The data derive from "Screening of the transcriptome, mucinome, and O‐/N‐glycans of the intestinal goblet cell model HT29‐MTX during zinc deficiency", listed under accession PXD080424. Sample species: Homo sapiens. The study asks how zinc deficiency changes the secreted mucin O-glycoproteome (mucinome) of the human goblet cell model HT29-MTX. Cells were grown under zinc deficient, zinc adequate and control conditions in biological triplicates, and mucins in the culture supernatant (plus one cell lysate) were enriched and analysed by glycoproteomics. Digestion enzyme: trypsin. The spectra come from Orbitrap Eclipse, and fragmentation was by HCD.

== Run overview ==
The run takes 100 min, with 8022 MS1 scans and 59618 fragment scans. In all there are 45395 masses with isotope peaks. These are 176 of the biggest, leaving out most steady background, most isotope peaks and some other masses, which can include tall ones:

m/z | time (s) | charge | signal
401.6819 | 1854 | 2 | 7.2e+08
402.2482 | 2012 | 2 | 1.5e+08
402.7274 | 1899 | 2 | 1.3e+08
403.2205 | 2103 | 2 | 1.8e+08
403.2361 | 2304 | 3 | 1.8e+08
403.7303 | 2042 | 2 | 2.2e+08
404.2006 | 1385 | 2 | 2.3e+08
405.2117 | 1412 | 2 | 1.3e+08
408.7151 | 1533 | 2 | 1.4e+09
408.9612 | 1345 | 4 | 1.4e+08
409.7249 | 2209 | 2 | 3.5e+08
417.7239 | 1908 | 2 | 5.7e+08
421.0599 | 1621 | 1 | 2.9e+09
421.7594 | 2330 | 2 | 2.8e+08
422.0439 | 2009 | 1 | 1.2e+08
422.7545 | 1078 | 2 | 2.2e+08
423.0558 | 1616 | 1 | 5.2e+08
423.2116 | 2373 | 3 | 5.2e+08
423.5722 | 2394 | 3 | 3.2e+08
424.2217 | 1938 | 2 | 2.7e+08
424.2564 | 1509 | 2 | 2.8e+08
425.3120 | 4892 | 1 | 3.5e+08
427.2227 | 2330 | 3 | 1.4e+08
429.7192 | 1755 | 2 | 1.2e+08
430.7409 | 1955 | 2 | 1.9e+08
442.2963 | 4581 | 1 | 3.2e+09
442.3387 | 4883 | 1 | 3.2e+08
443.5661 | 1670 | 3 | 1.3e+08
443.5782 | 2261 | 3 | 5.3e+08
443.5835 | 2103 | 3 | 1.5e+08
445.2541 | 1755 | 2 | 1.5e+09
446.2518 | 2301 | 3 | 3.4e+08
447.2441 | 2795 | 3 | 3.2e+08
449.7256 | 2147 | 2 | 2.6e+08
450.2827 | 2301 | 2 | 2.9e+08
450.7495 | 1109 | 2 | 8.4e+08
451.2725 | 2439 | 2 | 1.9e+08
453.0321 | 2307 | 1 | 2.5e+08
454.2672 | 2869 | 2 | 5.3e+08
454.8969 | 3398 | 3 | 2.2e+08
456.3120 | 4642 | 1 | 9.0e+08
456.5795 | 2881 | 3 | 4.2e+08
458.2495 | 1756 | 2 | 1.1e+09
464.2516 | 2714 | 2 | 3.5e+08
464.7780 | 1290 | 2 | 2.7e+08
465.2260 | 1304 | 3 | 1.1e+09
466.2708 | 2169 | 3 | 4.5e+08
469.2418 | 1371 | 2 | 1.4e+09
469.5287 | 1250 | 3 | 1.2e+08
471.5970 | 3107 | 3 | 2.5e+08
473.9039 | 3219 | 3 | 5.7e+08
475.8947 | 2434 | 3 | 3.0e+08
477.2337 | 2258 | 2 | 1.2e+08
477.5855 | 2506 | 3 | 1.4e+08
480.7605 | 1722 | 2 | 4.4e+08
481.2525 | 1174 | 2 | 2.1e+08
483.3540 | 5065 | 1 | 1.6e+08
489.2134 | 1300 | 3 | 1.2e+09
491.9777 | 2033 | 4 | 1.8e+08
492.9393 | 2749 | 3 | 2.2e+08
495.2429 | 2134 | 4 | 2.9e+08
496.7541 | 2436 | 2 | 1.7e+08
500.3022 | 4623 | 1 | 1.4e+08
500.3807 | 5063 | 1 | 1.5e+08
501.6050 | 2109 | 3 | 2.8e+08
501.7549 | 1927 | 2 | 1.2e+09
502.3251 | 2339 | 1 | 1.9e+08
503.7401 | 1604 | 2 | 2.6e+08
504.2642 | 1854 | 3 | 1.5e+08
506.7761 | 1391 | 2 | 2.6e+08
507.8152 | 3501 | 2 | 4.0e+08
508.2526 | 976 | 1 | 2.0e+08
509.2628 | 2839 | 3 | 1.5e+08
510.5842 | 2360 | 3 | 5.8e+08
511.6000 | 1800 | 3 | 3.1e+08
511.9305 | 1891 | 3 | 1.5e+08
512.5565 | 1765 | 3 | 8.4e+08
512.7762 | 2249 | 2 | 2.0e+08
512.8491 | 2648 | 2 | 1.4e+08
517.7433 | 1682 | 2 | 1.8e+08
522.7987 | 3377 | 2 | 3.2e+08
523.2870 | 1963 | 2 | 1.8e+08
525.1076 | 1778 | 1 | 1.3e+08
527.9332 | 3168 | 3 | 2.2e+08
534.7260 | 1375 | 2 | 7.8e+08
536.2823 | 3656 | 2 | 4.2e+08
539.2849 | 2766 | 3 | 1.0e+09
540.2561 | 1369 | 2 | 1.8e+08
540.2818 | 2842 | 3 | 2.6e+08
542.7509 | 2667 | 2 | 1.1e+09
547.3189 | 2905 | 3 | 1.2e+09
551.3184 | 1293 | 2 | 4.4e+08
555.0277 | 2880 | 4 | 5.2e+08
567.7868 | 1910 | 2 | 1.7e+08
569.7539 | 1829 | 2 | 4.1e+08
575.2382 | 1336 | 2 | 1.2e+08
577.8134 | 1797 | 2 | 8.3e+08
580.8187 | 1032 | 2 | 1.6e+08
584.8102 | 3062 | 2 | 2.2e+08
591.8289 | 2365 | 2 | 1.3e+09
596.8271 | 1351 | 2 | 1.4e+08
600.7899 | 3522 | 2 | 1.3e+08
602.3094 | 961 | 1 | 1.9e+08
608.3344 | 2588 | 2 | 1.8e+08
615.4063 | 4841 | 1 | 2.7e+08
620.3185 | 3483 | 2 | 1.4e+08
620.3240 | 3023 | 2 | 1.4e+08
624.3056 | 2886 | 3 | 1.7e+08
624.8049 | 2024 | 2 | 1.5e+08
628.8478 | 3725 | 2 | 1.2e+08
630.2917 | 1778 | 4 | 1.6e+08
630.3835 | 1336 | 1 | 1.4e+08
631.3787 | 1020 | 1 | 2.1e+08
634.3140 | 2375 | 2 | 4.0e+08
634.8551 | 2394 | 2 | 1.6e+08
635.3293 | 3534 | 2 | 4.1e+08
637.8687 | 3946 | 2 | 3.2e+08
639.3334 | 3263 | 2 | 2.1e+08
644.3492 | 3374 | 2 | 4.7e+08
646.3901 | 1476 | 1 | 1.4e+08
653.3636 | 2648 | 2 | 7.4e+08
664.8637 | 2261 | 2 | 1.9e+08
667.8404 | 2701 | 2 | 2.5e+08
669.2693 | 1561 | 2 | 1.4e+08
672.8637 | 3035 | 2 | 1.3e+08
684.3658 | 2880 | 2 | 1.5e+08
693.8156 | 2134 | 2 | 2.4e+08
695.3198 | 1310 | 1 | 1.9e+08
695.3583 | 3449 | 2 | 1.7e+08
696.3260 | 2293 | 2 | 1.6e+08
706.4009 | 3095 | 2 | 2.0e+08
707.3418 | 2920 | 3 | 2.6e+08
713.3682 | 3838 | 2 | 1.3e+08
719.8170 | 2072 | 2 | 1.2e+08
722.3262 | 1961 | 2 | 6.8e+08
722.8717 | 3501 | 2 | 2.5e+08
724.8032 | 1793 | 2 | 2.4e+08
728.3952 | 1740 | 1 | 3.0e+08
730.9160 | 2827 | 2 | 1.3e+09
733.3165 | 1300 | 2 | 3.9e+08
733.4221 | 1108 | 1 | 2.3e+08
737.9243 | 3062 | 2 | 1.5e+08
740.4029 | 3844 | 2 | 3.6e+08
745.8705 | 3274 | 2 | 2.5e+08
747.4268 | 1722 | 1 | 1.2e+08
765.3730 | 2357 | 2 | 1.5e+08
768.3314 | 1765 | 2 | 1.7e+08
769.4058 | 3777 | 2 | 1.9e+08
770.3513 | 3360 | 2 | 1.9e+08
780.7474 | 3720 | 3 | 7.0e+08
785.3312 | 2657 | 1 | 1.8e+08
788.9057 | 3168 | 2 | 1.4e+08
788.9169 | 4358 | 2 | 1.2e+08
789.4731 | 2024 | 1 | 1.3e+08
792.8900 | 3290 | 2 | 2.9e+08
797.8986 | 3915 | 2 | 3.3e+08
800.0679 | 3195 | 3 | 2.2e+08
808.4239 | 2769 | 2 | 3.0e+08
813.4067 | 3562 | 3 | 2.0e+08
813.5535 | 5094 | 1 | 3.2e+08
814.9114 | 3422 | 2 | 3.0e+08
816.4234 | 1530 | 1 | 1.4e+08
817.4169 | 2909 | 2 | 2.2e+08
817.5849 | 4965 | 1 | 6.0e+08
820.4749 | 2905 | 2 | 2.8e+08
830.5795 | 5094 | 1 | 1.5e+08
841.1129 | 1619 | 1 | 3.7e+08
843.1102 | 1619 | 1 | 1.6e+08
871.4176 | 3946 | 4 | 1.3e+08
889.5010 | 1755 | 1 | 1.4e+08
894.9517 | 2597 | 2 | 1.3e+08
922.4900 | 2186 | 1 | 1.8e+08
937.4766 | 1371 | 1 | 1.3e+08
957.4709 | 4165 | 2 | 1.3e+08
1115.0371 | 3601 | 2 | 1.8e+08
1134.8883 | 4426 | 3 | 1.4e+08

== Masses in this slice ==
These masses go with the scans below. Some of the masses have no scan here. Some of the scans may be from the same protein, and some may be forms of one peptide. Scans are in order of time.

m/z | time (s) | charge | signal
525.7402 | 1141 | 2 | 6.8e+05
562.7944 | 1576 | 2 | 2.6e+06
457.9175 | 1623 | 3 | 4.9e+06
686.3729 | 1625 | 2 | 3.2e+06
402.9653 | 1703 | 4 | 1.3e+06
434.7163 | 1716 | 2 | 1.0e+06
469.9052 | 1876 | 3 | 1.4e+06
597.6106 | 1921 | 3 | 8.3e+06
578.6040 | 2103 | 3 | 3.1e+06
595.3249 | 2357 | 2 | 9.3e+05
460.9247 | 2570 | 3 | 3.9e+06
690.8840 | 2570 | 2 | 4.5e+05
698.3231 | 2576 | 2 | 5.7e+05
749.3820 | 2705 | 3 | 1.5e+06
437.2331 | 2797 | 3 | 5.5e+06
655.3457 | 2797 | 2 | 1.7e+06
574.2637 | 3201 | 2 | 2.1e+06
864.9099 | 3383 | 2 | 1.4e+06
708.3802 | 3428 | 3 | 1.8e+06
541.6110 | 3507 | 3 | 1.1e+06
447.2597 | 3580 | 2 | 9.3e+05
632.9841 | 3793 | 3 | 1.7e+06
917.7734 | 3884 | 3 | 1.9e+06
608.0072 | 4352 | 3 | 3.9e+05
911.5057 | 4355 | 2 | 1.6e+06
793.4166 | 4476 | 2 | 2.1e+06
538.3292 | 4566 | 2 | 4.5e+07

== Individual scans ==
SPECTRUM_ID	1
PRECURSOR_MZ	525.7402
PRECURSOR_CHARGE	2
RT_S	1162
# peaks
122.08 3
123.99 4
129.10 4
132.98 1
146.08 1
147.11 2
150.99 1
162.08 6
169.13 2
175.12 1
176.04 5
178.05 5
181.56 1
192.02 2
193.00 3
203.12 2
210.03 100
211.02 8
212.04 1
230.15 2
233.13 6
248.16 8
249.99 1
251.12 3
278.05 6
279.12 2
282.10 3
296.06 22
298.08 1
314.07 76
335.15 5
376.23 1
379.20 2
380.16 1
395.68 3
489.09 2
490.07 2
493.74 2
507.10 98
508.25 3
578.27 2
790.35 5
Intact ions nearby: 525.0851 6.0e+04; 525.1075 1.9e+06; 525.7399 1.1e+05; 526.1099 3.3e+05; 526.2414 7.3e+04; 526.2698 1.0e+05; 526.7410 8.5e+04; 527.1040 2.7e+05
Sequence: M(ox)LPDKDC(cam)R
Estimated probability: 0.90
From: Cofilin-1 (CFL1, P23528)
Fragment matches: 175.12 = y1 +R | 335.15 = y2 +C(cam) | 578.27 = y4 +KD | 790.35 = y6 +PD | 395.68 = y6^2 | 233.13 = a2 | 493.74 = parent-CH4SO^2

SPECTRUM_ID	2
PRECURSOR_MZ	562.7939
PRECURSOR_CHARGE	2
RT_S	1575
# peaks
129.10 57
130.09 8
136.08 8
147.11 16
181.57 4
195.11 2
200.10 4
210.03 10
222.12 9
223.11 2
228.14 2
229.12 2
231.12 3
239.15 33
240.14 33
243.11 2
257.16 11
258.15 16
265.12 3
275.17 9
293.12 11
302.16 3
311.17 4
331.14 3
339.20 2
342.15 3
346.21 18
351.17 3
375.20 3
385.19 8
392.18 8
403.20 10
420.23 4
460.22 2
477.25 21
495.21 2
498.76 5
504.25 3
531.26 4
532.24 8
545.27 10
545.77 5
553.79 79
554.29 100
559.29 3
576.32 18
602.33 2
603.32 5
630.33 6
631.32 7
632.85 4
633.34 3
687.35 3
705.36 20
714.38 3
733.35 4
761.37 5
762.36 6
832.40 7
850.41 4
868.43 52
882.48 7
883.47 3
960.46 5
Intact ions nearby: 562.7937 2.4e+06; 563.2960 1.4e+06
Sequence: QKYEVMAQK
Estimated probability: 0.99
From: Keratin, type I cytoskeletal 20 (KRT20, P35900) (or a close relative)
Fragment matches: 147.11 = y1 +K | 275.17 = y2 +Q | 346.21 = y3 +A | 477.25 = y4 +M | 576.32 = y5 +V | 705.36 = y6 +E | 868.43 = y7 +Y | 498.76 = y8^2 +K | 257.16 = b2 +QK | 420.23 = b3 +Y | 850.41 = b7 | 129.10 = y1-H2O | 130.09 = y1-NH3 | 258.15 = y2-NH3 | 460.22 = y4-NH3 | 559.29 = y5-NH3 | 687.35 = y6-H2O | 239.15 = b2-H2O | 240.14 = b2-NH3 | 403.20 = b3-NH3 | 531.26 = b4-H2O | 532.24 = b4-NH3 | 630.33 = b5-H2O | 631.32 = b5-NH3 | 761.37 = b6-H2O | 832.40 = b7-H2O | 960.46 = b8-H2O | 553.79 = parent-H2O^2 | 554.29 = parent-NH3^2 | 200.10 = int(AQ) | 229.12 = int(EV) | 231.12 = int(VM) | 265.12 = int(YE-CO) | 293.12 = int(YE) | 331.14 = int(MAQ) | 392.18 = int(YEV) | 136.08 = imm Y

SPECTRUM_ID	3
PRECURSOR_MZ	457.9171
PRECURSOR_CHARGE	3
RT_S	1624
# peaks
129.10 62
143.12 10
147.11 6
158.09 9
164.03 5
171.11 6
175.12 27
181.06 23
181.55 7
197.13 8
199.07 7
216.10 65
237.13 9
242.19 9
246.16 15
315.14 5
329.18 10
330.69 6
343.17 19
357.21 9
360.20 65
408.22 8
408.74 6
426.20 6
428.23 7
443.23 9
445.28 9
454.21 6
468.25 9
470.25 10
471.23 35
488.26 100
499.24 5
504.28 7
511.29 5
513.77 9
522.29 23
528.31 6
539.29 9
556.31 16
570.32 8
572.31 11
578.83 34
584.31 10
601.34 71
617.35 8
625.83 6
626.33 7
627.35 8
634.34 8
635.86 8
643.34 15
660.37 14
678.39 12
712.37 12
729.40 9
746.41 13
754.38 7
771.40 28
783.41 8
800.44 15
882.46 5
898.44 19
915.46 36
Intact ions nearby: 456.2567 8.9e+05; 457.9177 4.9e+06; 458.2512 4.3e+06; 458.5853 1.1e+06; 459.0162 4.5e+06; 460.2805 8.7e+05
Sequence: SQIKDAQLQNAR
Estimated probability: 0.99
From: Keratin, type I cytoskeletal 20 (KRT20, P35900) (or a close relative)
Fragment matches: 175.12 = y1 +R | 246.16 = y2 +A | 360.20 = y3 +N | 488.26 = y4 +Q | 601.34 = y5 +L | 729.40 = y6 +Q | 800.44 = y7 +A | 915.46 = y8 +D | 522.29 = y9^2 +K | 578.83 = y10^2 +I | 216.10 = b2 +SQ | 329.18 = b3 +I | 572.31 = b5 +KD | 643.34 = b6 +A | 771.40 = b7 +Q | 158.09 = y1-NH3 | 343.17 = y3-NH3 | 470.25 = y4-H2O | 471.23 = y4-NH3 | 584.31 = y5-NH3 | 712.37 = y6-NH3 | 783.41 = y7-NH3 | 898.44 = y8-NH3 | 513.77 = y9-NH3^2 | 570.32 = y10-NH3^2 | 634.34 = y11-NH3^2 | 199.07 = b2-NH3 | 754.38 = b7-NH3 | 242.19 = int(IK) | 357.21 = int(IKD) | 443.23 = int(KDAQ)

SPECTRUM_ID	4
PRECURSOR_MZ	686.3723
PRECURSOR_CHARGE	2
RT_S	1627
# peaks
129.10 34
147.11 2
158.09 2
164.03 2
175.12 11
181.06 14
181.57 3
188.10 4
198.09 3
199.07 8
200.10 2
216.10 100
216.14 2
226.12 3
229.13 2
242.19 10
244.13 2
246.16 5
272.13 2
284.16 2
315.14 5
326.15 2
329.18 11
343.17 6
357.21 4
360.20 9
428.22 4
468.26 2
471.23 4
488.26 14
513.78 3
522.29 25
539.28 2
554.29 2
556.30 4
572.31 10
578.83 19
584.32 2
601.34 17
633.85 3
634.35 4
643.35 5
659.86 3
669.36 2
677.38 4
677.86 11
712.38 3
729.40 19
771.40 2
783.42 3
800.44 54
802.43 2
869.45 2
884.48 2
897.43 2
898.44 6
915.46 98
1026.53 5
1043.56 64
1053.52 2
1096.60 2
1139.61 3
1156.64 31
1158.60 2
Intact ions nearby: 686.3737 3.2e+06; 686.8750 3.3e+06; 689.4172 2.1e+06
Same neutral mass as scan 3, at another charge and at about the same time. Recurring here: that scan's y3, y4, y5, y6, y7, y8, y9^2 and y10^2.
Sequence: SQIKDAQLQNAR
Estimated probability: 0.99
From: Keratin, type I cytoskeletal 20 (KRT20, P35900) (or a close relative)
Fragment matches: 175.12 = y1 +R | 246.16 = y2 +A | 360.20 = y3 +N | 488.26 = y4 +Q | 601.34 = y5 +L | 729.40 = y6 +Q | 800.44 = y7 +A | 915.46 = y8 +D | 1043.56 = y9 +K | 522.29 = y9^2 | 1156.64 = y10 +I | 578.83 = y10^2 | 216.10 = b2 +SQ | 329.18 = b3 +I | 572.31 = b5 +KD | 643.35 = b6 +A | 771.40 = b7 +Q | 884.48 = b8 +L | 158.09 = y1-NH3 | 229.13 = y2-NH3 | 343.17 = y3-NH3 | 471.23 = y4-NH3 | 584.32 = y5-NH3 | 712.38 = y6-NH3 | 783.42 = y7-NH3 | 898.44 = y8-NH3 | 1026.53 = y9-NH3 | 513.78 = y9-NH3^2 | 1139.61 = y10-NH3 | 633.85 = y11-H2O^2 | 634.35 = y11-NH3^2 | 198.09 = b2-H2O | 199.07 = b2-NH3 | 554.29 = b5-H2O | 188.10 = a2 | 677.38 = parent-H2O^2 | 677.86 = parent-NH3^2 | 200.10 = int(AQ) | 242.19 = int(IK) | 244.13 = int(KD) | 357.21 = int(IKD)

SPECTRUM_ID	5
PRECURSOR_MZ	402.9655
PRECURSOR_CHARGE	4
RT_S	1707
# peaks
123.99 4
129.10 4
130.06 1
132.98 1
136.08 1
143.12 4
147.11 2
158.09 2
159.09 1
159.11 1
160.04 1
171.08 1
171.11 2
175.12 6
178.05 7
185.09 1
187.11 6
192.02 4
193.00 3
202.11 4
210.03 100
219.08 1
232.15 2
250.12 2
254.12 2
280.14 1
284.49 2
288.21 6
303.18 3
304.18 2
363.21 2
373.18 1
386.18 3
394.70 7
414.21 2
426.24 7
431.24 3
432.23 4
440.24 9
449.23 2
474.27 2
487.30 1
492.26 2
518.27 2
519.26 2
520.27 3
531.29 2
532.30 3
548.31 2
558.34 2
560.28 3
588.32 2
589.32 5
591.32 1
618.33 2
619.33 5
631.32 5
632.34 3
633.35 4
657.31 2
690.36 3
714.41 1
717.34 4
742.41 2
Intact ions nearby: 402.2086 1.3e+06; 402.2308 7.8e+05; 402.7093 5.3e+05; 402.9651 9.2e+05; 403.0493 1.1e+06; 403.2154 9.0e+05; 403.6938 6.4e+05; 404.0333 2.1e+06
Sequence: no confident match

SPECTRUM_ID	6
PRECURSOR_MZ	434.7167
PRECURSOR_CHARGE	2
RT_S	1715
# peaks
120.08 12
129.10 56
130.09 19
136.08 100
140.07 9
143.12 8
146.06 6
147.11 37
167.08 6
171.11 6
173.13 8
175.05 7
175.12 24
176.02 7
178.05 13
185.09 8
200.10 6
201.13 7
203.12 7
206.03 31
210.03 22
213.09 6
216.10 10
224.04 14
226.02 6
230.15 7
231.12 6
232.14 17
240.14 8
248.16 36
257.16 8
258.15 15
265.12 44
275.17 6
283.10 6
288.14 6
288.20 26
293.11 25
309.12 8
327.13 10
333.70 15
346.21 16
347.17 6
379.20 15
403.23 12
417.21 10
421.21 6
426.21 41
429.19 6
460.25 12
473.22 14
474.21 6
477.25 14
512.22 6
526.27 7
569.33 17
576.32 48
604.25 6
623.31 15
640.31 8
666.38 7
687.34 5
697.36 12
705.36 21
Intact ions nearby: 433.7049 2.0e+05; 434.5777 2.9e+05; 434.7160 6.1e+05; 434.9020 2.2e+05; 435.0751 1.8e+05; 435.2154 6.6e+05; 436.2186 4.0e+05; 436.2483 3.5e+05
Compared with scan 2, this peptide measures about 256.15 Da lighter. Shared peaks include that scan's y1, y2, y3, y4, y5 and y6.
Sequence: YEVMAQK
Estimated probability: 0.99
From: Keratin, type I cytoskeletal 20 (KRT20, P35900) (or a close relative)
Fragment matches: 147.11 = y1 +K | 275.17 = y2 +Q | 346.21 = y3 +A | 477.25 = y4 +M | 576.32 = y5 +V | 705.36 = y6 +E | 293.11 = b2 +YE | 129.10 = y1-H2O | 130.09 = y1-NH3 | 257.16 = y2-H2O | 258.15 = y2-NH3 | 687.34 = y6-H2O | 265.12 = a2 | 426.21 = parent-NH3^2 | 136.08 = imm Y

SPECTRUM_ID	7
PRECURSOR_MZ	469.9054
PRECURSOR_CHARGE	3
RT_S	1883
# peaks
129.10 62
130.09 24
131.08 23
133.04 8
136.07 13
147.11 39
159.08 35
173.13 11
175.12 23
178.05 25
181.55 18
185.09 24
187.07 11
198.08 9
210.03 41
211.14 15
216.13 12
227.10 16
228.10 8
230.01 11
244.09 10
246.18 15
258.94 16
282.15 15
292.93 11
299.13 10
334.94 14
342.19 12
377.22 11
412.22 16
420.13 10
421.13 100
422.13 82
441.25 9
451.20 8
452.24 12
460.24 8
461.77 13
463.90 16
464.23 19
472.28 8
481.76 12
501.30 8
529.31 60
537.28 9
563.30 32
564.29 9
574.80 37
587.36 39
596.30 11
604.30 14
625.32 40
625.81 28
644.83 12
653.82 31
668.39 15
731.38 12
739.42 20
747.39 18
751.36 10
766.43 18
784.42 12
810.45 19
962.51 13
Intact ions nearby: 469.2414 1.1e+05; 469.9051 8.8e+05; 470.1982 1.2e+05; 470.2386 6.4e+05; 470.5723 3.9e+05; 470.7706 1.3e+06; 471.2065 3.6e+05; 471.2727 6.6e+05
Sequence: TGTGESKC(cam)PLMVK
Estimated probability: 0.99
From: Transthyretin (TTR, P02766)
Fragment matches: 147.11 = y1 +K | 246.18 = y2 +V | 377.22 = y3 +M | 587.36 = y5 +PL | 747.39 = y6 +C(cam) | 962.51 = y8 +SK | 481.76 = y8^2 | 574.80 = y10^2 +GE | 625.32 = y11^2 +T | 653.82 = y12^2 +G | 159.08 = b2 +TG | 129.10 = y1-H2O | 130.09 = y1-NH3 | 537.28 = y9-H2O^2 | 644.83 = y12-H2O^2 | 299.13 = b4-H2O | 451.20 = b9-NH3^2 | 131.08 = a2 | 463.90 = parent-H2O^3 | 464.23 = parent-NH3^3 | 441.25 = int(PLMV) | 133.04 = imm C(cam)

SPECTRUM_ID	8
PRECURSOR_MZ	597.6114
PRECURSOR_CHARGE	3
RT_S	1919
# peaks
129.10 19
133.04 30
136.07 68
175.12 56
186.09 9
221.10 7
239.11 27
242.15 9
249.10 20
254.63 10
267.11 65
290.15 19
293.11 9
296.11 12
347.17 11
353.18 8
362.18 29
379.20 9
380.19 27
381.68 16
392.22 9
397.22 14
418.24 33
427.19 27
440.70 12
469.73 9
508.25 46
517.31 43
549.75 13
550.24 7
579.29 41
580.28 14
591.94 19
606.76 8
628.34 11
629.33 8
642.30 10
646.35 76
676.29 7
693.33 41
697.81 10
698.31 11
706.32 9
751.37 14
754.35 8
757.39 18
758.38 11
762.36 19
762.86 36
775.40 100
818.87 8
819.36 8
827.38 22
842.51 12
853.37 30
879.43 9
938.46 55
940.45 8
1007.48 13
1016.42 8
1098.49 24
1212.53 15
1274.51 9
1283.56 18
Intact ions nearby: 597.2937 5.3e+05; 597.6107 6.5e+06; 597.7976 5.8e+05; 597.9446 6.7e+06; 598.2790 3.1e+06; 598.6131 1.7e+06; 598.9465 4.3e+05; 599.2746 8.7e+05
Sequence: HELQANC(cam)YEEVKDR
Estimated probability: 0.99
From: Cofilin-1 (CFL1, P23528)
Fragment matches: 175.12 = y1 +R | 290.15 = y2 +D | 418.24 = y3 +K | 517.31 = y4 +V | 646.35 = y5 +E | 775.40 = y6 +E | 938.46 = y7 +Y | 469.73 = y7^2 | 1098.49 = y8 +C(cam) | 549.75 = y8^2 | 1212.53 = y9 +N | 606.76 = y9^2 | 1283.56 = y10 +A | 642.30 = y10^2 | 706.32 = y11^2 +Q | 762.86 = y12^2 +L | 827.38 = y13^2 +E | 267.11 = b2 +HE | 380.19 = b3 +L | 508.25 = b4 +Q | 254.63 = b4^2 | 579.29 = b5 +A | 693.33 = b6 +N | 347.17 = b6^2 | 853.37 = b7 +C(cam) | 427.19 = b7^2 | 1016.42 = b8 +Y | 1274.51 = b10 +EE | 628.34 = y5-H2O | 629.33 = y5-NH3 | 757.39 = y6-H2O | 758.38 = y6-NH3 | 379.20 = y6-H2O^2 | 697.81 = y11-NH3^2 | 754.35 = y12-NH3^2 | 818.87 = y13-NH3^2 | 249.10 = b2-H2O | 362.18 = b3-H2O | 239.11 = a2 | 591.94 = parent-NH3^3 | 186.09 = int(AN) | 242.15 = int(LQ) | 293.11 = int(YE) | 133.04 = imm C(cam) | 136.07 = imm Y | 698.31 = y11-NH3^2+i

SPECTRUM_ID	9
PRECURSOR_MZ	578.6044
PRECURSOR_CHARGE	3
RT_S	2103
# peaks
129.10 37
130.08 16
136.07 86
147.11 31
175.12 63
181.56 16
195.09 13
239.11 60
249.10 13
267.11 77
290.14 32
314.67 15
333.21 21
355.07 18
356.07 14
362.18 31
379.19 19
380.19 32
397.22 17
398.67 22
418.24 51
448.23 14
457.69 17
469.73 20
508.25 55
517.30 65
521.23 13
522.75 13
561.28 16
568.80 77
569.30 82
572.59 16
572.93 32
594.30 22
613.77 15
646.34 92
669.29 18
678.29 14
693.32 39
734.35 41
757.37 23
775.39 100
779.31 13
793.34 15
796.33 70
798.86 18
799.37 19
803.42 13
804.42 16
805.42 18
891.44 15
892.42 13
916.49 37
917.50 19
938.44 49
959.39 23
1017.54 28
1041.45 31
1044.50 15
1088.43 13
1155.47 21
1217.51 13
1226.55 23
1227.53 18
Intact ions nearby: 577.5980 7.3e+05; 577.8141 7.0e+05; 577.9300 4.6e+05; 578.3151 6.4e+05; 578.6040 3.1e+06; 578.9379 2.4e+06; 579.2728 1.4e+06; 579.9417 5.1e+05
Against scan 8, the neutral mass is about 57.02 Da lighter. The peaks in common include scan 8's y1, y2, y3, y4, y5, y6, y7 and y7^2. Shifted by that mass, divided by the ion's charge: that scan's b7 to 796.33, b7^2 to 398.67, b8 to 959.39, y8^2 to 521.23, y10 to 1226.55.
Sequence: HELQANCYEEVKDR
Estimated probability: 0.99
From: Cofilin-1 (CFL1, P23528)
Fragment matches: 175.12 = y1 +R | 290.14 = y2 +D | 418.24 = y3 +K | 517.30 = y4 +V | 646.34 = y5 +E | 775.39 = y6 +E | 938.44 = y7 +Y | 469.73 = y7^2 | 1041.45 = y8 +C | 521.23 = y8^2 | 1226.55 = y10 +AN | 613.77 = y10^2 | 734.35 = y12^2 +LQ | 798.86 = y13^2 +E | 267.11 = b2 +HE | 380.19 = b3 +L | 508.25 = b4 +Q | 693.32 = b6 +AN | 796.33 = b7 +C | 398.67 = b7^2 | 959.39 = b8 +Y | 1088.43 = b9 +E | 314.67 = y5-H2O^2 | 757.37 = y6-H2O | 379.19 = y6-H2O^2 | 669.29 = y11-NH3^2 | 249.10 = b2-H2O | 362.18 = b3-H2O | 561.28 = b5-H2O | 779.31 = b7-NH3 | 239.11 = a2 | 572.59 = parent-H2O^3 | 572.93 = parent-NH3^3 | 136.07 = imm Y | 799.37 = y13^2+i

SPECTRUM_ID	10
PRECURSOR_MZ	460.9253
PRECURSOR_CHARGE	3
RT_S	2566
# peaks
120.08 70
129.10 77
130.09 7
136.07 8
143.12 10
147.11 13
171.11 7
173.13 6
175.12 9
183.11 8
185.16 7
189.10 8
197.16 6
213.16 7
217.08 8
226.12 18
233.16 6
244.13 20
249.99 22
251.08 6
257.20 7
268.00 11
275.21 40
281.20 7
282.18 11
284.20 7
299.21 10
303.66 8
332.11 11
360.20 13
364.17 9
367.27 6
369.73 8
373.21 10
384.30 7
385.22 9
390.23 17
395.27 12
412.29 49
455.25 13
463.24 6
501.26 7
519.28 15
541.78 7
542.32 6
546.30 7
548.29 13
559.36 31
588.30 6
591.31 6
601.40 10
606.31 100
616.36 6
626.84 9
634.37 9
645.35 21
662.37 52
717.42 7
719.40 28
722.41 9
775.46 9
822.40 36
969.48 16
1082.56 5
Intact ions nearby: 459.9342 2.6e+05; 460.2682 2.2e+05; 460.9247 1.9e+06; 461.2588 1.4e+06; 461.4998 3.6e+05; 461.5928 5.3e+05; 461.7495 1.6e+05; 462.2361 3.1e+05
Sequence: KAVLFCLSEDKK
Estimated probability: 0.99
From: Cofilin-1 (CFL1, P23528)
Fragment matches: 147.11 = y1 +K | 275.21 = y2 +K | 390.23 = y3 +D | 519.28 = y4 +E | 606.31 = y5 +S | 303.66 = y5^2 | 719.40 = y6 +L | 360.20 = y6^2 | 822.40 = y7 +C | 969.48 = y8 +F | 1082.56 = y9 +L | 541.78 = y9^2 | 591.31 = y10^2 +V | 626.84 = y11^2 +A | 299.21 = b3 +KAV | 412.29 = b4 +L | 559.36 = b5 +F | 662.37 = b6 +C | 775.46 = b7 +L | 129.10 = y1-H2O | 130.09 = y1-NH3 | 257.20 = y2-H2O | 373.21 = y3-NH3 | 501.26 = y4-H2O | 588.30 = y5-H2O | 183.11 = b2-NH3 | 281.20 = b3-H2O | 282.18 = b3-NH3 | 395.27 = b4-NH3 | 645.35 = b6-NH3 | 384.30 = a4 | 455.25 = parent-NH3^3 | 143.12 = int(AV-CO) | 171.11 = int(AV) | 185.16 = int(VL-CO) | 213.16 = int(VL) | 217.08 = int(SE) | 244.13 = int(DK) | 251.08 = int(FC) | 284.20 = int(AVL) | 332.11 = int(SED) | 364.17 = int(LFC) | 463.24 = int(VLFC) | 120.08 = imm F

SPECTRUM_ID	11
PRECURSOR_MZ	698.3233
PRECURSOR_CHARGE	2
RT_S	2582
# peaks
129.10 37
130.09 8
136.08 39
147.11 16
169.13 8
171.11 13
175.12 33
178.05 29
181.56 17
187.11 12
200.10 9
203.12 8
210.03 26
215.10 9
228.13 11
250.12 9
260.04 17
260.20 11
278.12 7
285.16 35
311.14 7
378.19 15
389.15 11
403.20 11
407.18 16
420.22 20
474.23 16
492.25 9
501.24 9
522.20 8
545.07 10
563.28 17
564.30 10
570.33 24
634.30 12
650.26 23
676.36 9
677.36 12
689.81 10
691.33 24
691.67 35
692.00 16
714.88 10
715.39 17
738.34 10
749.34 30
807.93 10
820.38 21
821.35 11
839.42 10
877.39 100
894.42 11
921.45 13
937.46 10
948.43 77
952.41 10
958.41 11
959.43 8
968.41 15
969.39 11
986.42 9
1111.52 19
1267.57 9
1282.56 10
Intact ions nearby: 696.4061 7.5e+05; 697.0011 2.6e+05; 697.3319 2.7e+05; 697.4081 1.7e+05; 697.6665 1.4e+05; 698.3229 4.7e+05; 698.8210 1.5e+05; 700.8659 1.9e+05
Sequence: LGNYAGAVQDCER
Estimated probability: 0.99
From: Small glutamine-rich tetratricopeptide repeat-containing protein alpha (SGTA, O43765)
Fragment matches: 175.12 = y1 +R | 407.18 = y3 +CE | 522.20 = y4 +D | 650.26 = y5 +Q | 749.34 = y6 +V | 820.38 = y7 +A | 877.39 = y8 +G | 948.43 = y9 +A | 1282.56 = y12 +GNY | 171.11 = b2 +LG | 285.16 = b3 +N | 501.24 = b5-H2O | 689.81 = parent-NH3^2 | 200.10 = int(AGA) | 136.08 = imm Y

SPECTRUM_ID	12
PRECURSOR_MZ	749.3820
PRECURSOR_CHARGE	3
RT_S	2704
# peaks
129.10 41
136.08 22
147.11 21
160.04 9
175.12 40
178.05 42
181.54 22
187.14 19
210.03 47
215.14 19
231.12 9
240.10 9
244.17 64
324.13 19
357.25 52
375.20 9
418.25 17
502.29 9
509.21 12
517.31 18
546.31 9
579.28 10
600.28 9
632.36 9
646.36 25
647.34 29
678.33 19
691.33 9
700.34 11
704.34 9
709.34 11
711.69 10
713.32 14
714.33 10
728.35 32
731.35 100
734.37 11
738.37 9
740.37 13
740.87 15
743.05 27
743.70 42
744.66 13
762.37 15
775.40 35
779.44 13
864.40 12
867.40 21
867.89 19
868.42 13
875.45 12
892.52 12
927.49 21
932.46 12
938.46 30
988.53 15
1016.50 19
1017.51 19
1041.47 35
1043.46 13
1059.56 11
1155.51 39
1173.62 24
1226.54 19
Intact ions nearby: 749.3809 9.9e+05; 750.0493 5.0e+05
Compared with scan 8, this peptide measures about 455.31 Da heavier. The peaks in common include scan 8's y1, y4, y5, y6 and y7.
Sequence: LTGIKHELQANCYEEVKDR
Estimated probability: 0.99
From: Cofilin-1 (CFL1, P23528)
Fragment matches: 175.12 = y1 +R | 517.31 = y4 +VKD | 646.36 = y5 +E | 775.40 = y6 +E | 938.46 = y7 +Y | 1041.47 = y8 +C | 1155.51 = y9 +N | 1226.54 = y10 +A | 867.40 = y14^2 | 1016.50 = y17^2 +GIK | 711.69 = y18^3 +T | 215.14 = b2 +LT | 779.44 = b7 | 892.52 = b8 +L | 546.31 = b10^2 +QA | 502.29 = b9-NH3^2 | 187.14 = a2 | 244.17 = a3 | 743.70 = parent-NH3^3 | 136.08 = imm Y

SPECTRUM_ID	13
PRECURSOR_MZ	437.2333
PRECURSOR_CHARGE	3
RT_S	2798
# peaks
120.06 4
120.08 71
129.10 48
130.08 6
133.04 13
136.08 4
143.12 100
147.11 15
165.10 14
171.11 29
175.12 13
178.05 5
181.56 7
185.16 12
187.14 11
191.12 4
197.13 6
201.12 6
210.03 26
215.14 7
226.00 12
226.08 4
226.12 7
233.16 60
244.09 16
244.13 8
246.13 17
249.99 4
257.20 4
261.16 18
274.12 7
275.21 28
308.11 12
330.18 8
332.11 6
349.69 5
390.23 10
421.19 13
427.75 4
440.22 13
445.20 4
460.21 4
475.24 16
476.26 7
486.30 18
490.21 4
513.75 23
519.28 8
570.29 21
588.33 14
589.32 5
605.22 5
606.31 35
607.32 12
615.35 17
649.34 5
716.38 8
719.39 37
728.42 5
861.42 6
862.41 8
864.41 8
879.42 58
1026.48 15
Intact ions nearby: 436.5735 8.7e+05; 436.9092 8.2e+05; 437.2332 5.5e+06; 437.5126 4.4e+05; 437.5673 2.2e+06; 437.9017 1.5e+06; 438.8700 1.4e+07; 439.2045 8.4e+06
Compared with scan 10, the neutral mass is about 71.08 Da lighter. Recurring here: scan 10's y1, y2, y3, y4, y5 and y6.
Sequence: AVLFC(cam)LSEDKK
Estimated probability: 0.99
From: Cofilin-1 (CFL1, P23528)
Fragment matches: 147.11 = y1 +K | 275.21 = y2 +K | 390.23 = y3 +D | 519.28 = y4 +E | 606.31 = y5 +S | 719.39 = y6 +L | 879.42 = y7 +C(cam) | 440.22 = y7^2 | 1026.48 = y8 +F | 513.75 = y8^2 | 570.29 = y9^2 +L | 171.11 = b2 +AV | 129.10 = y1-H2O | 130.08 = y1-NH3 | 861.42 = y7-H2O | 862.41 = y7-NH3 | 143.12 = a2 | 201.12 = int(LS) | 233.16 = int(LF-CO) | 244.13 = int(DK) | 246.13 = int(C(cam)L-CO) | 261.16 = int(LF) | 274.12 = int(C(cam)L) | 308.11 = int(FC(cam)) | 332.11 = int(SED) | 120.08 = imm F | 133.04 = imm C(cam)

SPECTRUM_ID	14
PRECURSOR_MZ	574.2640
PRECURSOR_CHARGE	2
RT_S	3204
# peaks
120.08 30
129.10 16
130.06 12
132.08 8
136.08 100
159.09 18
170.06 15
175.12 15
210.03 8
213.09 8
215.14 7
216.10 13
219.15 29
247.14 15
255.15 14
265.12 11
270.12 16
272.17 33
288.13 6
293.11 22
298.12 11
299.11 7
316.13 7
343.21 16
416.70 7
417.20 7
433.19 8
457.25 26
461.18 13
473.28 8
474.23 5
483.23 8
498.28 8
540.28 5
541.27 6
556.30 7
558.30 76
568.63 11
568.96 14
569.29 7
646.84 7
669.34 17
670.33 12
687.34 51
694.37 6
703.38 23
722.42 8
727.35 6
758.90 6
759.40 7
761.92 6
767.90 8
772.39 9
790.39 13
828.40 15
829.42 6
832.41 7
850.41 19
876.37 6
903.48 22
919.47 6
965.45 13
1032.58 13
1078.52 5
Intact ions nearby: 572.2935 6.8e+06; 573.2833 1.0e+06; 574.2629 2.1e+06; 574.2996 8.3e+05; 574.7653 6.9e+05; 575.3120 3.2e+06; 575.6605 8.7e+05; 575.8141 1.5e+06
Sequence: (pyro)-QWYETNAPR
Estimated probability: 0.99
From: Keratin, type I cytoskeletal 20 (KRT20, P35900) (or a close relative)
Fragment matches: 175.12 = y1 +R | 272.17 = y2 +P | 343.21 = y3 +A | 457.25 = y4 +N | 558.30 = y5 +T | 687.34 = y6 +E | 850.41 = y7 +Y | 298.12 = b2 +(pyro)-QW | 461.18 = b3 +Y | 876.37 = b7 | 255.15 = y2-NH3 | 541.27 = y5-NH3 | 669.34 = y6-H2O | 832.41 = y7-H2O | 416.70 = y7-H2O^2 | 417.20 = y7-NH3^2 | 270.12 = a2 | 433.19 = a3 | 216.10 = int(TN) | 265.12 = int(YE-CO) | 293.11 = int(YE) | 136.08 = imm Y | 159.09 = imm W

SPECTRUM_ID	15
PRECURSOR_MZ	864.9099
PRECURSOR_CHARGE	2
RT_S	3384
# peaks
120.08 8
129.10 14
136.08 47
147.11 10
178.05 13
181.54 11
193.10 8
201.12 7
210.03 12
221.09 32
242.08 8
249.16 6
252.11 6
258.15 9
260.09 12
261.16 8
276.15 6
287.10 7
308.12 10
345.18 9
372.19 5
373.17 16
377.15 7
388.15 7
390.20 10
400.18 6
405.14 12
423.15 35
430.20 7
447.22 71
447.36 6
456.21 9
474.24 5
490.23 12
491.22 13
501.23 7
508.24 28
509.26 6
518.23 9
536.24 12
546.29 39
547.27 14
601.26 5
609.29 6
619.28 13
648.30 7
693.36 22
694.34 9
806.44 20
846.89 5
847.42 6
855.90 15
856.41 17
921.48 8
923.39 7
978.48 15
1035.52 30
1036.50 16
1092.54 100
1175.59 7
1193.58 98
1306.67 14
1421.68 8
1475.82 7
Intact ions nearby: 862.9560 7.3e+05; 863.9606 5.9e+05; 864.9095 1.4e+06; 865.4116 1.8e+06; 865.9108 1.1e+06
Sequence: YGSDLTGGGDLFVGNEK
Estimated probability: 0.99
From: Keratin, type I cytoskeletal 20 (KRT20, P35900) (or a close relative)
Fragment matches: 147.11 = y1 +K | 276.15 = y2 +E | 390.20 = y3 +N | 447.22 = y4 +G | 546.29 = y5 +V | 693.36 = y6 +F | 806.44 = y7 +L | 1035.52 = y10 +GGD | 1092.54 = y11 +G | 1193.58 = y12 +T | 1306.67 = y13 +L | 221.09 = b2 +YG | 308.12 = b3 +S | 423.15 = b4 +D | 536.24 = b5 +L | 923.39 = b10 | 129.10 = y1-H2O | 258.15 = y2-H2O | 372.19 = y3-H2O | 373.17 = y3-NH3 | 430.20 = y4-NH3 | 509.26 = y10-H2O^2 | 1175.59 = y12-H2O | 405.14 = b4-H2O | 518.23 = b5-H2O | 619.28 = b6-H2O | 193.10 = a2 | 508.24 = a5 | 855.90 = parent-H2O^2 | 242.08 = int(GSD-H2O) | 260.09 = int(GSD) | 261.16 = int(LF) | 287.10 = int(GGGD) | 400.18 = int(VGNE) | 120.08 = imm F | 136.08 = imm Y

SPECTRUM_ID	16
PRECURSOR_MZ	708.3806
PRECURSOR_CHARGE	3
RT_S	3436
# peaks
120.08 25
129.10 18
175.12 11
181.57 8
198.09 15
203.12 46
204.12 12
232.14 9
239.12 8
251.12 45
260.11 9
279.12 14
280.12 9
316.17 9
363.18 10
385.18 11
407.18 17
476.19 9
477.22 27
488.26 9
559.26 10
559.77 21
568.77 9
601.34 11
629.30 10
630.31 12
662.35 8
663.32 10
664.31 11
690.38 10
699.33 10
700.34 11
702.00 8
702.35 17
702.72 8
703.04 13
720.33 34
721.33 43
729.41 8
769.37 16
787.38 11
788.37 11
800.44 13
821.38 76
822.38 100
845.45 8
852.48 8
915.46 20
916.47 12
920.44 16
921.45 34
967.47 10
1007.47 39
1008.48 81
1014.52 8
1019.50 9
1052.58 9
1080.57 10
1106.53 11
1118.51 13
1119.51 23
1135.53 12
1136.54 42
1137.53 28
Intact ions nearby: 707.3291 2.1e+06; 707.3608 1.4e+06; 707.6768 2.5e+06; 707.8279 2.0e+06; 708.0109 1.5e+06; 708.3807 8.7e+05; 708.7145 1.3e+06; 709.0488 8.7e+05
Against scan 4, this peptide measures about 751.39 Da heavier. Recurring here: scan 4's y1, y4, y5, y6, y7 and y8. Shifted by that mass: that scan's b2 to 967.47 (b8 here), b3 to 1080.57 (b9 here).
Sequence: (pyro)-QIEELRSQIKDAQLQNAR
Estimated probability: 0.90
From: Keratin, type I cytoskeletal 20 (KRT20, P35900) (or a close relative)
Fragment matches: 175.12 = y1 +R | 488.26 = y4 +QNA | 601.34 = y5 +L | 729.41 = y6 +Q | 800.44 = y7 +A | 915.46 = y8 +D | 967.47 = b8 | 1080.57 = b9 +I | 662.35 = b11^2 +KD

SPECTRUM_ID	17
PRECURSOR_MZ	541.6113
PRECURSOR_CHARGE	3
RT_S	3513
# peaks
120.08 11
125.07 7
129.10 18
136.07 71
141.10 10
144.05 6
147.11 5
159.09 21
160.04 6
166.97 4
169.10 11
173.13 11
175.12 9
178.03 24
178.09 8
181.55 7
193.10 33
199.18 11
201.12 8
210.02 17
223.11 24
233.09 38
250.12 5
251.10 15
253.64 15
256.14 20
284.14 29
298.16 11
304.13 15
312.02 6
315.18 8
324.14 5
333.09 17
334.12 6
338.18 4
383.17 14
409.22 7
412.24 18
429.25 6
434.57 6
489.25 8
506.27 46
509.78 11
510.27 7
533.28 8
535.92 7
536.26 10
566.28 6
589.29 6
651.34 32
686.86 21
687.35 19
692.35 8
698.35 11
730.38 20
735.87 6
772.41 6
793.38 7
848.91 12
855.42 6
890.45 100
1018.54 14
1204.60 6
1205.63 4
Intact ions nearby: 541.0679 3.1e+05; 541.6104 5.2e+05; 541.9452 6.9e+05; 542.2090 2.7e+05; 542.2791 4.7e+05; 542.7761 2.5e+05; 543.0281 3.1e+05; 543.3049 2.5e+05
Sequence: YSAPWKPTWPAYR
Estimated probability: 0.99
From: Serine protease 23 (PRSS23, O95084)
Fragment matches: 175.12 = y1 +R | 409.22 = y3 +AY | 506.27 = y4 +P | 253.64 = y4^2 | 692.35 = y5 +W | 890.45 = y7 +PT | 1018.54 = y8 +K | 509.78 = y8^2 | 651.34 = y10^2 +PW | 434.57 = y10^3 | 686.86 = y11^2 +A | 730.38 = y12^2 +S | 251.10 = b2 +YS | 489.25 = y4-NH3 | 233.09 = b2-H2O | 304.13 = b3-H2O | 223.11 = a2 | 141.10 = int(AP-CO) | 169.10 = int(AP) | 256.14 = int(PW-CO) | 284.14 = int(PW) | 315.18 = int(WK) | 412.24 = int(PWK) | 136.07 = imm Y | 159.09 = imm W

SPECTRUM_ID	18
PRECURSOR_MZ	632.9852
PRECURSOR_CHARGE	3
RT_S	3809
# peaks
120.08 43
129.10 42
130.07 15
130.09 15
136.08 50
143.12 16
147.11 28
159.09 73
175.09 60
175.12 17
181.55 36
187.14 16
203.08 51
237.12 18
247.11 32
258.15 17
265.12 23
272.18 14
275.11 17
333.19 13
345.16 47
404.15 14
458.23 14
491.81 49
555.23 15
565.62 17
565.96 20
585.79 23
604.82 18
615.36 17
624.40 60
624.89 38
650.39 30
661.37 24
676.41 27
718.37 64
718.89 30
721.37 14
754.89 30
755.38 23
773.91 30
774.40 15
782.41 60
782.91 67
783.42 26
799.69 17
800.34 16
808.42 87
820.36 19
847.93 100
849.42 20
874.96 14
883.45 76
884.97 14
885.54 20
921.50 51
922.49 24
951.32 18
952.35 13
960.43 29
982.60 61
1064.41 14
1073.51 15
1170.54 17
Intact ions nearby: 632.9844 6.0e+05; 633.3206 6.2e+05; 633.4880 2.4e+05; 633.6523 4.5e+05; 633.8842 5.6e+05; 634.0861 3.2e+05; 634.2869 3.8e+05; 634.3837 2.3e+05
Sequence: MAMQNLNDRLASYLEK
Estimated probability: 0.90
From: Keratin, type I cytoskeletal 20 (KRT20, P35900) (or a close relative)
Fragment matches: 147.11 = y1 +K | 604.82 = y10^2 | 661.37 = y11^2 +L | 718.37 = y12^2 +N | 782.41 = y13^2 +Q | 847.93 = y14^2 +M | 883.45 = y15^2 +A | 203.08 = b2 +MA | 129.10 = y1-H2O | 130.09 = y1-NH3 | 258.15 = y2-H2O | 130.07 = y2-NH3^2 | 773.91 = y13-NH3^2 | 1170.54 = b10-NH3 | 175.09 = a2 | 136.08 = imm Y | 782.91 = y13^2+i

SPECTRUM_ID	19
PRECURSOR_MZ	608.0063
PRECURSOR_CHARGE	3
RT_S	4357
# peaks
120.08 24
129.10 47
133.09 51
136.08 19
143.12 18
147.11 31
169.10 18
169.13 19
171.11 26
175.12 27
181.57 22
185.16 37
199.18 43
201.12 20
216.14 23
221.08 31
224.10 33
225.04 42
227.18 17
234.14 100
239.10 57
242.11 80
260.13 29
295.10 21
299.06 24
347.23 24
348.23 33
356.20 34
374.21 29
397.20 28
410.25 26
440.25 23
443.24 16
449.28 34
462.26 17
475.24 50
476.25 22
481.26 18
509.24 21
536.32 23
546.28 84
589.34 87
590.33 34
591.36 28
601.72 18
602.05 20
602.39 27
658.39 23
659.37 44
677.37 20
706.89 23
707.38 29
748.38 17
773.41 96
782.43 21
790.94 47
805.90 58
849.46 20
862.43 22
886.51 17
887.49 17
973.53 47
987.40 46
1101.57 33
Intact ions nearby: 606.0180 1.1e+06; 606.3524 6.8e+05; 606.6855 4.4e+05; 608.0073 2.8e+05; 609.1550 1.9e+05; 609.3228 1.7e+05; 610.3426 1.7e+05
Sequence: AGLPAPTIQSLNLAWNR
Estimated probability: 0.99
From: Tsukushi (TSKU, Q8WUA8)
Fragment matches: 175.12 = y1 +R | 475.24 = y3 +WN | 546.28 = y4 +A | 659.37 = y5 +L | 773.41 = y6 +N | 886.51 = y7 +L | 973.53 = y8 +S | 706.89 = y12^2 | 790.94 = y14^2 +PA | 410.25 = b5 | 782.43 = y14-NH3^2 | 590.33 = b7-H2O

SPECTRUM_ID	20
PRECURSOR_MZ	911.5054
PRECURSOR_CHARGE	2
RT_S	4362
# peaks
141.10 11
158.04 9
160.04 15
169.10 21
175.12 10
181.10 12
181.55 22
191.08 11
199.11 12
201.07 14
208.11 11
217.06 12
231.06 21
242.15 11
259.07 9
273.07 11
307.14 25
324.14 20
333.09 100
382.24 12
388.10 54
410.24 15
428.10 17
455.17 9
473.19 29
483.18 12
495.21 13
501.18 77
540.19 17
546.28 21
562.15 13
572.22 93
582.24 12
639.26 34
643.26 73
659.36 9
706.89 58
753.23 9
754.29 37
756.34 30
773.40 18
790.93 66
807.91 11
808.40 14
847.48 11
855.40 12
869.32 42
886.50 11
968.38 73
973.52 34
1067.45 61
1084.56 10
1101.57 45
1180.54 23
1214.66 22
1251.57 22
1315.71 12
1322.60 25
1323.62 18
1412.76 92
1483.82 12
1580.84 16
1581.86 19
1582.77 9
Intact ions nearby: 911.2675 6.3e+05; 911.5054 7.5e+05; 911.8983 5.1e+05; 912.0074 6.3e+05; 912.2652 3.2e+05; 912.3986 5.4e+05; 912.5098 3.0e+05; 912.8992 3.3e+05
Same neutral mass as scan 19, at another charge and at about the same time. Recurring here: that scan's b5, y1, y4, y5, y6, y8, y12^2 and y14^2.
Sequence: AGLPAPTIQSLNLAWNR
Estimated probability: 0.99
From: Tsukushi (TSKU, Q8WUA8)
Fragment matches: 175.12 = y1 +R | 546.28 = y4 +AWN | 659.36 = y5 +L | 773.40 = y6 +N | 973.52 = y8 +SL | 1101.57 = y9 +Q | 1214.66 = y10 +I | 1315.71 = y11 +T | 1412.76 = y12 +P | 706.89 = y12^2 | 1483.82 = y13 +A | 1580.84 = y14 +P | 790.93 = y14^2 | 847.48 = y15^2 +L | 242.15 = b3 +AGL | 410.24 = b5 +PA | 1084.56 = y9-NH3 | 382.24 = a5

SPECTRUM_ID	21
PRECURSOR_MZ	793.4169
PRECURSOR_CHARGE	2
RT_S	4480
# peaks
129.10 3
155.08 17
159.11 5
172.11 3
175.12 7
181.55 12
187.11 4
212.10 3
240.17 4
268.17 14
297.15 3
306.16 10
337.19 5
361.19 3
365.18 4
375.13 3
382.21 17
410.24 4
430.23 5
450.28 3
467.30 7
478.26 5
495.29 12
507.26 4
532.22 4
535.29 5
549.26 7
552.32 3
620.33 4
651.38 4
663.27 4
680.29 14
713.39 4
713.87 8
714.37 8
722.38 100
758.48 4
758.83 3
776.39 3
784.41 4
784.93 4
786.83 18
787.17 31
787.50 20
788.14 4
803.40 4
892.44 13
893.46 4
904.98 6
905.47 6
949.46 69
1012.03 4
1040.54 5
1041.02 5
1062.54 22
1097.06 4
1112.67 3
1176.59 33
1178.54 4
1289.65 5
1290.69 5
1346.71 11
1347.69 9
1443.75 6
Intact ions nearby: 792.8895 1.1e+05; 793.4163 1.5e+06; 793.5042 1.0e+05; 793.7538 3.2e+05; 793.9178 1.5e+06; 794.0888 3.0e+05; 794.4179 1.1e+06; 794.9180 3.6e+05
Sequence: AAPGLNLGVIMNEMR
Estimated probability: 0.99
From: Keratin, type I cytoskeletal 20 (KRT20, P35900) (or a close relative)
Fragment matches: 175.12 = y1 +R | 306.16 = y2 +M | 680.29 = y5 +MNE | 892.44 = y7 +VI | 949.46 = y8 +G | 1062.54 = y9 +L | 1176.59 = y10 +N | 1289.65 = y11 +L | 1346.71 = y12 +G | 1443.75 = y13 +P | 722.38 = y13^2 | 297.15 = b4 | 410.24 = b5 +L | 532.22 = y4-NH3 | 663.27 = y5-NH3 | 713.87 = y13-NH3^2 | 507.26 = b6-NH3 | 620.33 = b7-NH3 | 784.41 = parent-H2O^2 | 155.08 = int(PG) | 268.17 = int(PGL) | 375.13 = int(MNE) | 495.29 = int(PGLNL) | 714.37 = y13-NH3^2+i

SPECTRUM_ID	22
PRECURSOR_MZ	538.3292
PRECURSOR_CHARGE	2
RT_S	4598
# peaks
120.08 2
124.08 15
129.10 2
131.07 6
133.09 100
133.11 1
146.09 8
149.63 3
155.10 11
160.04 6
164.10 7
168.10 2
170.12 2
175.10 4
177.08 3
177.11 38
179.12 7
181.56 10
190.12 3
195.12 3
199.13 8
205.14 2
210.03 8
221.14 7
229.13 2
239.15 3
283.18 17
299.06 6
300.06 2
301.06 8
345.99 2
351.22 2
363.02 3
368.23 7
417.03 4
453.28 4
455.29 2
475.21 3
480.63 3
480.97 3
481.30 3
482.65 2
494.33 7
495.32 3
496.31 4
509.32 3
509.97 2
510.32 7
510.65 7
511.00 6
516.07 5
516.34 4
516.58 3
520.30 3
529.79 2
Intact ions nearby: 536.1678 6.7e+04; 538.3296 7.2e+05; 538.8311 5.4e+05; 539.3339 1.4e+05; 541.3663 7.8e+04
Sequence: no reliable match

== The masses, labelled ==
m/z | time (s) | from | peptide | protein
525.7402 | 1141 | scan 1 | M(ox)LPDKDC(cam)R | CFL1
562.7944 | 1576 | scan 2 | QKYEVMAQK | KRT20 (or a close relative)
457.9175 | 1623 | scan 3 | SQIKDAQLQNAR | KRT20 (or a close relative)
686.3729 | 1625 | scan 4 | SQIKDAQLQNAR | KRT20 (or a close relative)
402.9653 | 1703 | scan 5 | unknown | -
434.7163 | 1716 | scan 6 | YEVMAQK | KRT20 (or a close relative)
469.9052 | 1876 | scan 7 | TGTGESKC(cam)PLMVK | TTR
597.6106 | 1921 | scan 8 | HELQANC(cam)YEEVKDR | CFL1
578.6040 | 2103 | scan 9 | HELQANCYEEVKDR | CFL1
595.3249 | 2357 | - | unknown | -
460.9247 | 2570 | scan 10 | KAVLFCLSEDKK | CFL1
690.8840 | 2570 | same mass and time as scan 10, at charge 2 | KAVLFCLSEDKK | CFL1
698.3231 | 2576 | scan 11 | LGNYAGAVQDCER | SGTA
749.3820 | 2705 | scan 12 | LTGIKHELQANCYEEVKDR | CFL1
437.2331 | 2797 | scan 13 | AVLFC(cam)LSEDKK | CFL1
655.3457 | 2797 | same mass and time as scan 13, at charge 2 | AVLFC(cam)LSEDKK | CFL1
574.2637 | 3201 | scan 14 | (pyro)-QWYETNAPR | KRT20 (or a close relative)
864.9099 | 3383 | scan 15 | YGSDLTGGGDLFVGNEK | KRT20 (or a close relative)
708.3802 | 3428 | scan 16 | (pyro)-QIEELRSQIKDAQLQNAR | KRT20 (or a close relative)
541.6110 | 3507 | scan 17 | YSAPWKPTWPAYR | PRSS23
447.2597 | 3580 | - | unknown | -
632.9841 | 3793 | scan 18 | MAMQNLNDRLASYLEK | KRT20 (or a close relative)
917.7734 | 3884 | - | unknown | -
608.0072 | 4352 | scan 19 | AGLPAPTIQSLNLAWNR | TSKU
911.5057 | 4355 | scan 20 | AGLPAPTIQSLNLAWNR | TSKU
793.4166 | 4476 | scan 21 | AAPGLNLGVIMNEMR | KRT20 (or a close relative)
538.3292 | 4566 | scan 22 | likely a PEG-type polymer or detergent, one of a series with steps of C2H4O | -

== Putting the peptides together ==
- Scans 1, 8, 9, 10, 12 and 13: 5 peptides of Cofilin-1 (CFL1, P23528). These scans cover residues 34-45, 74-81 and 128-146 of its 166 residues.
- Scans 2, 3, 4, 6, 14, 15, 16, 18 and 21: 8 peptides of Keratin, type I cytoskeletal 20 (KRT20, P35900). These scans cover residues 55-87, 104-112, 123-140 and 229-252 of its 424 residues.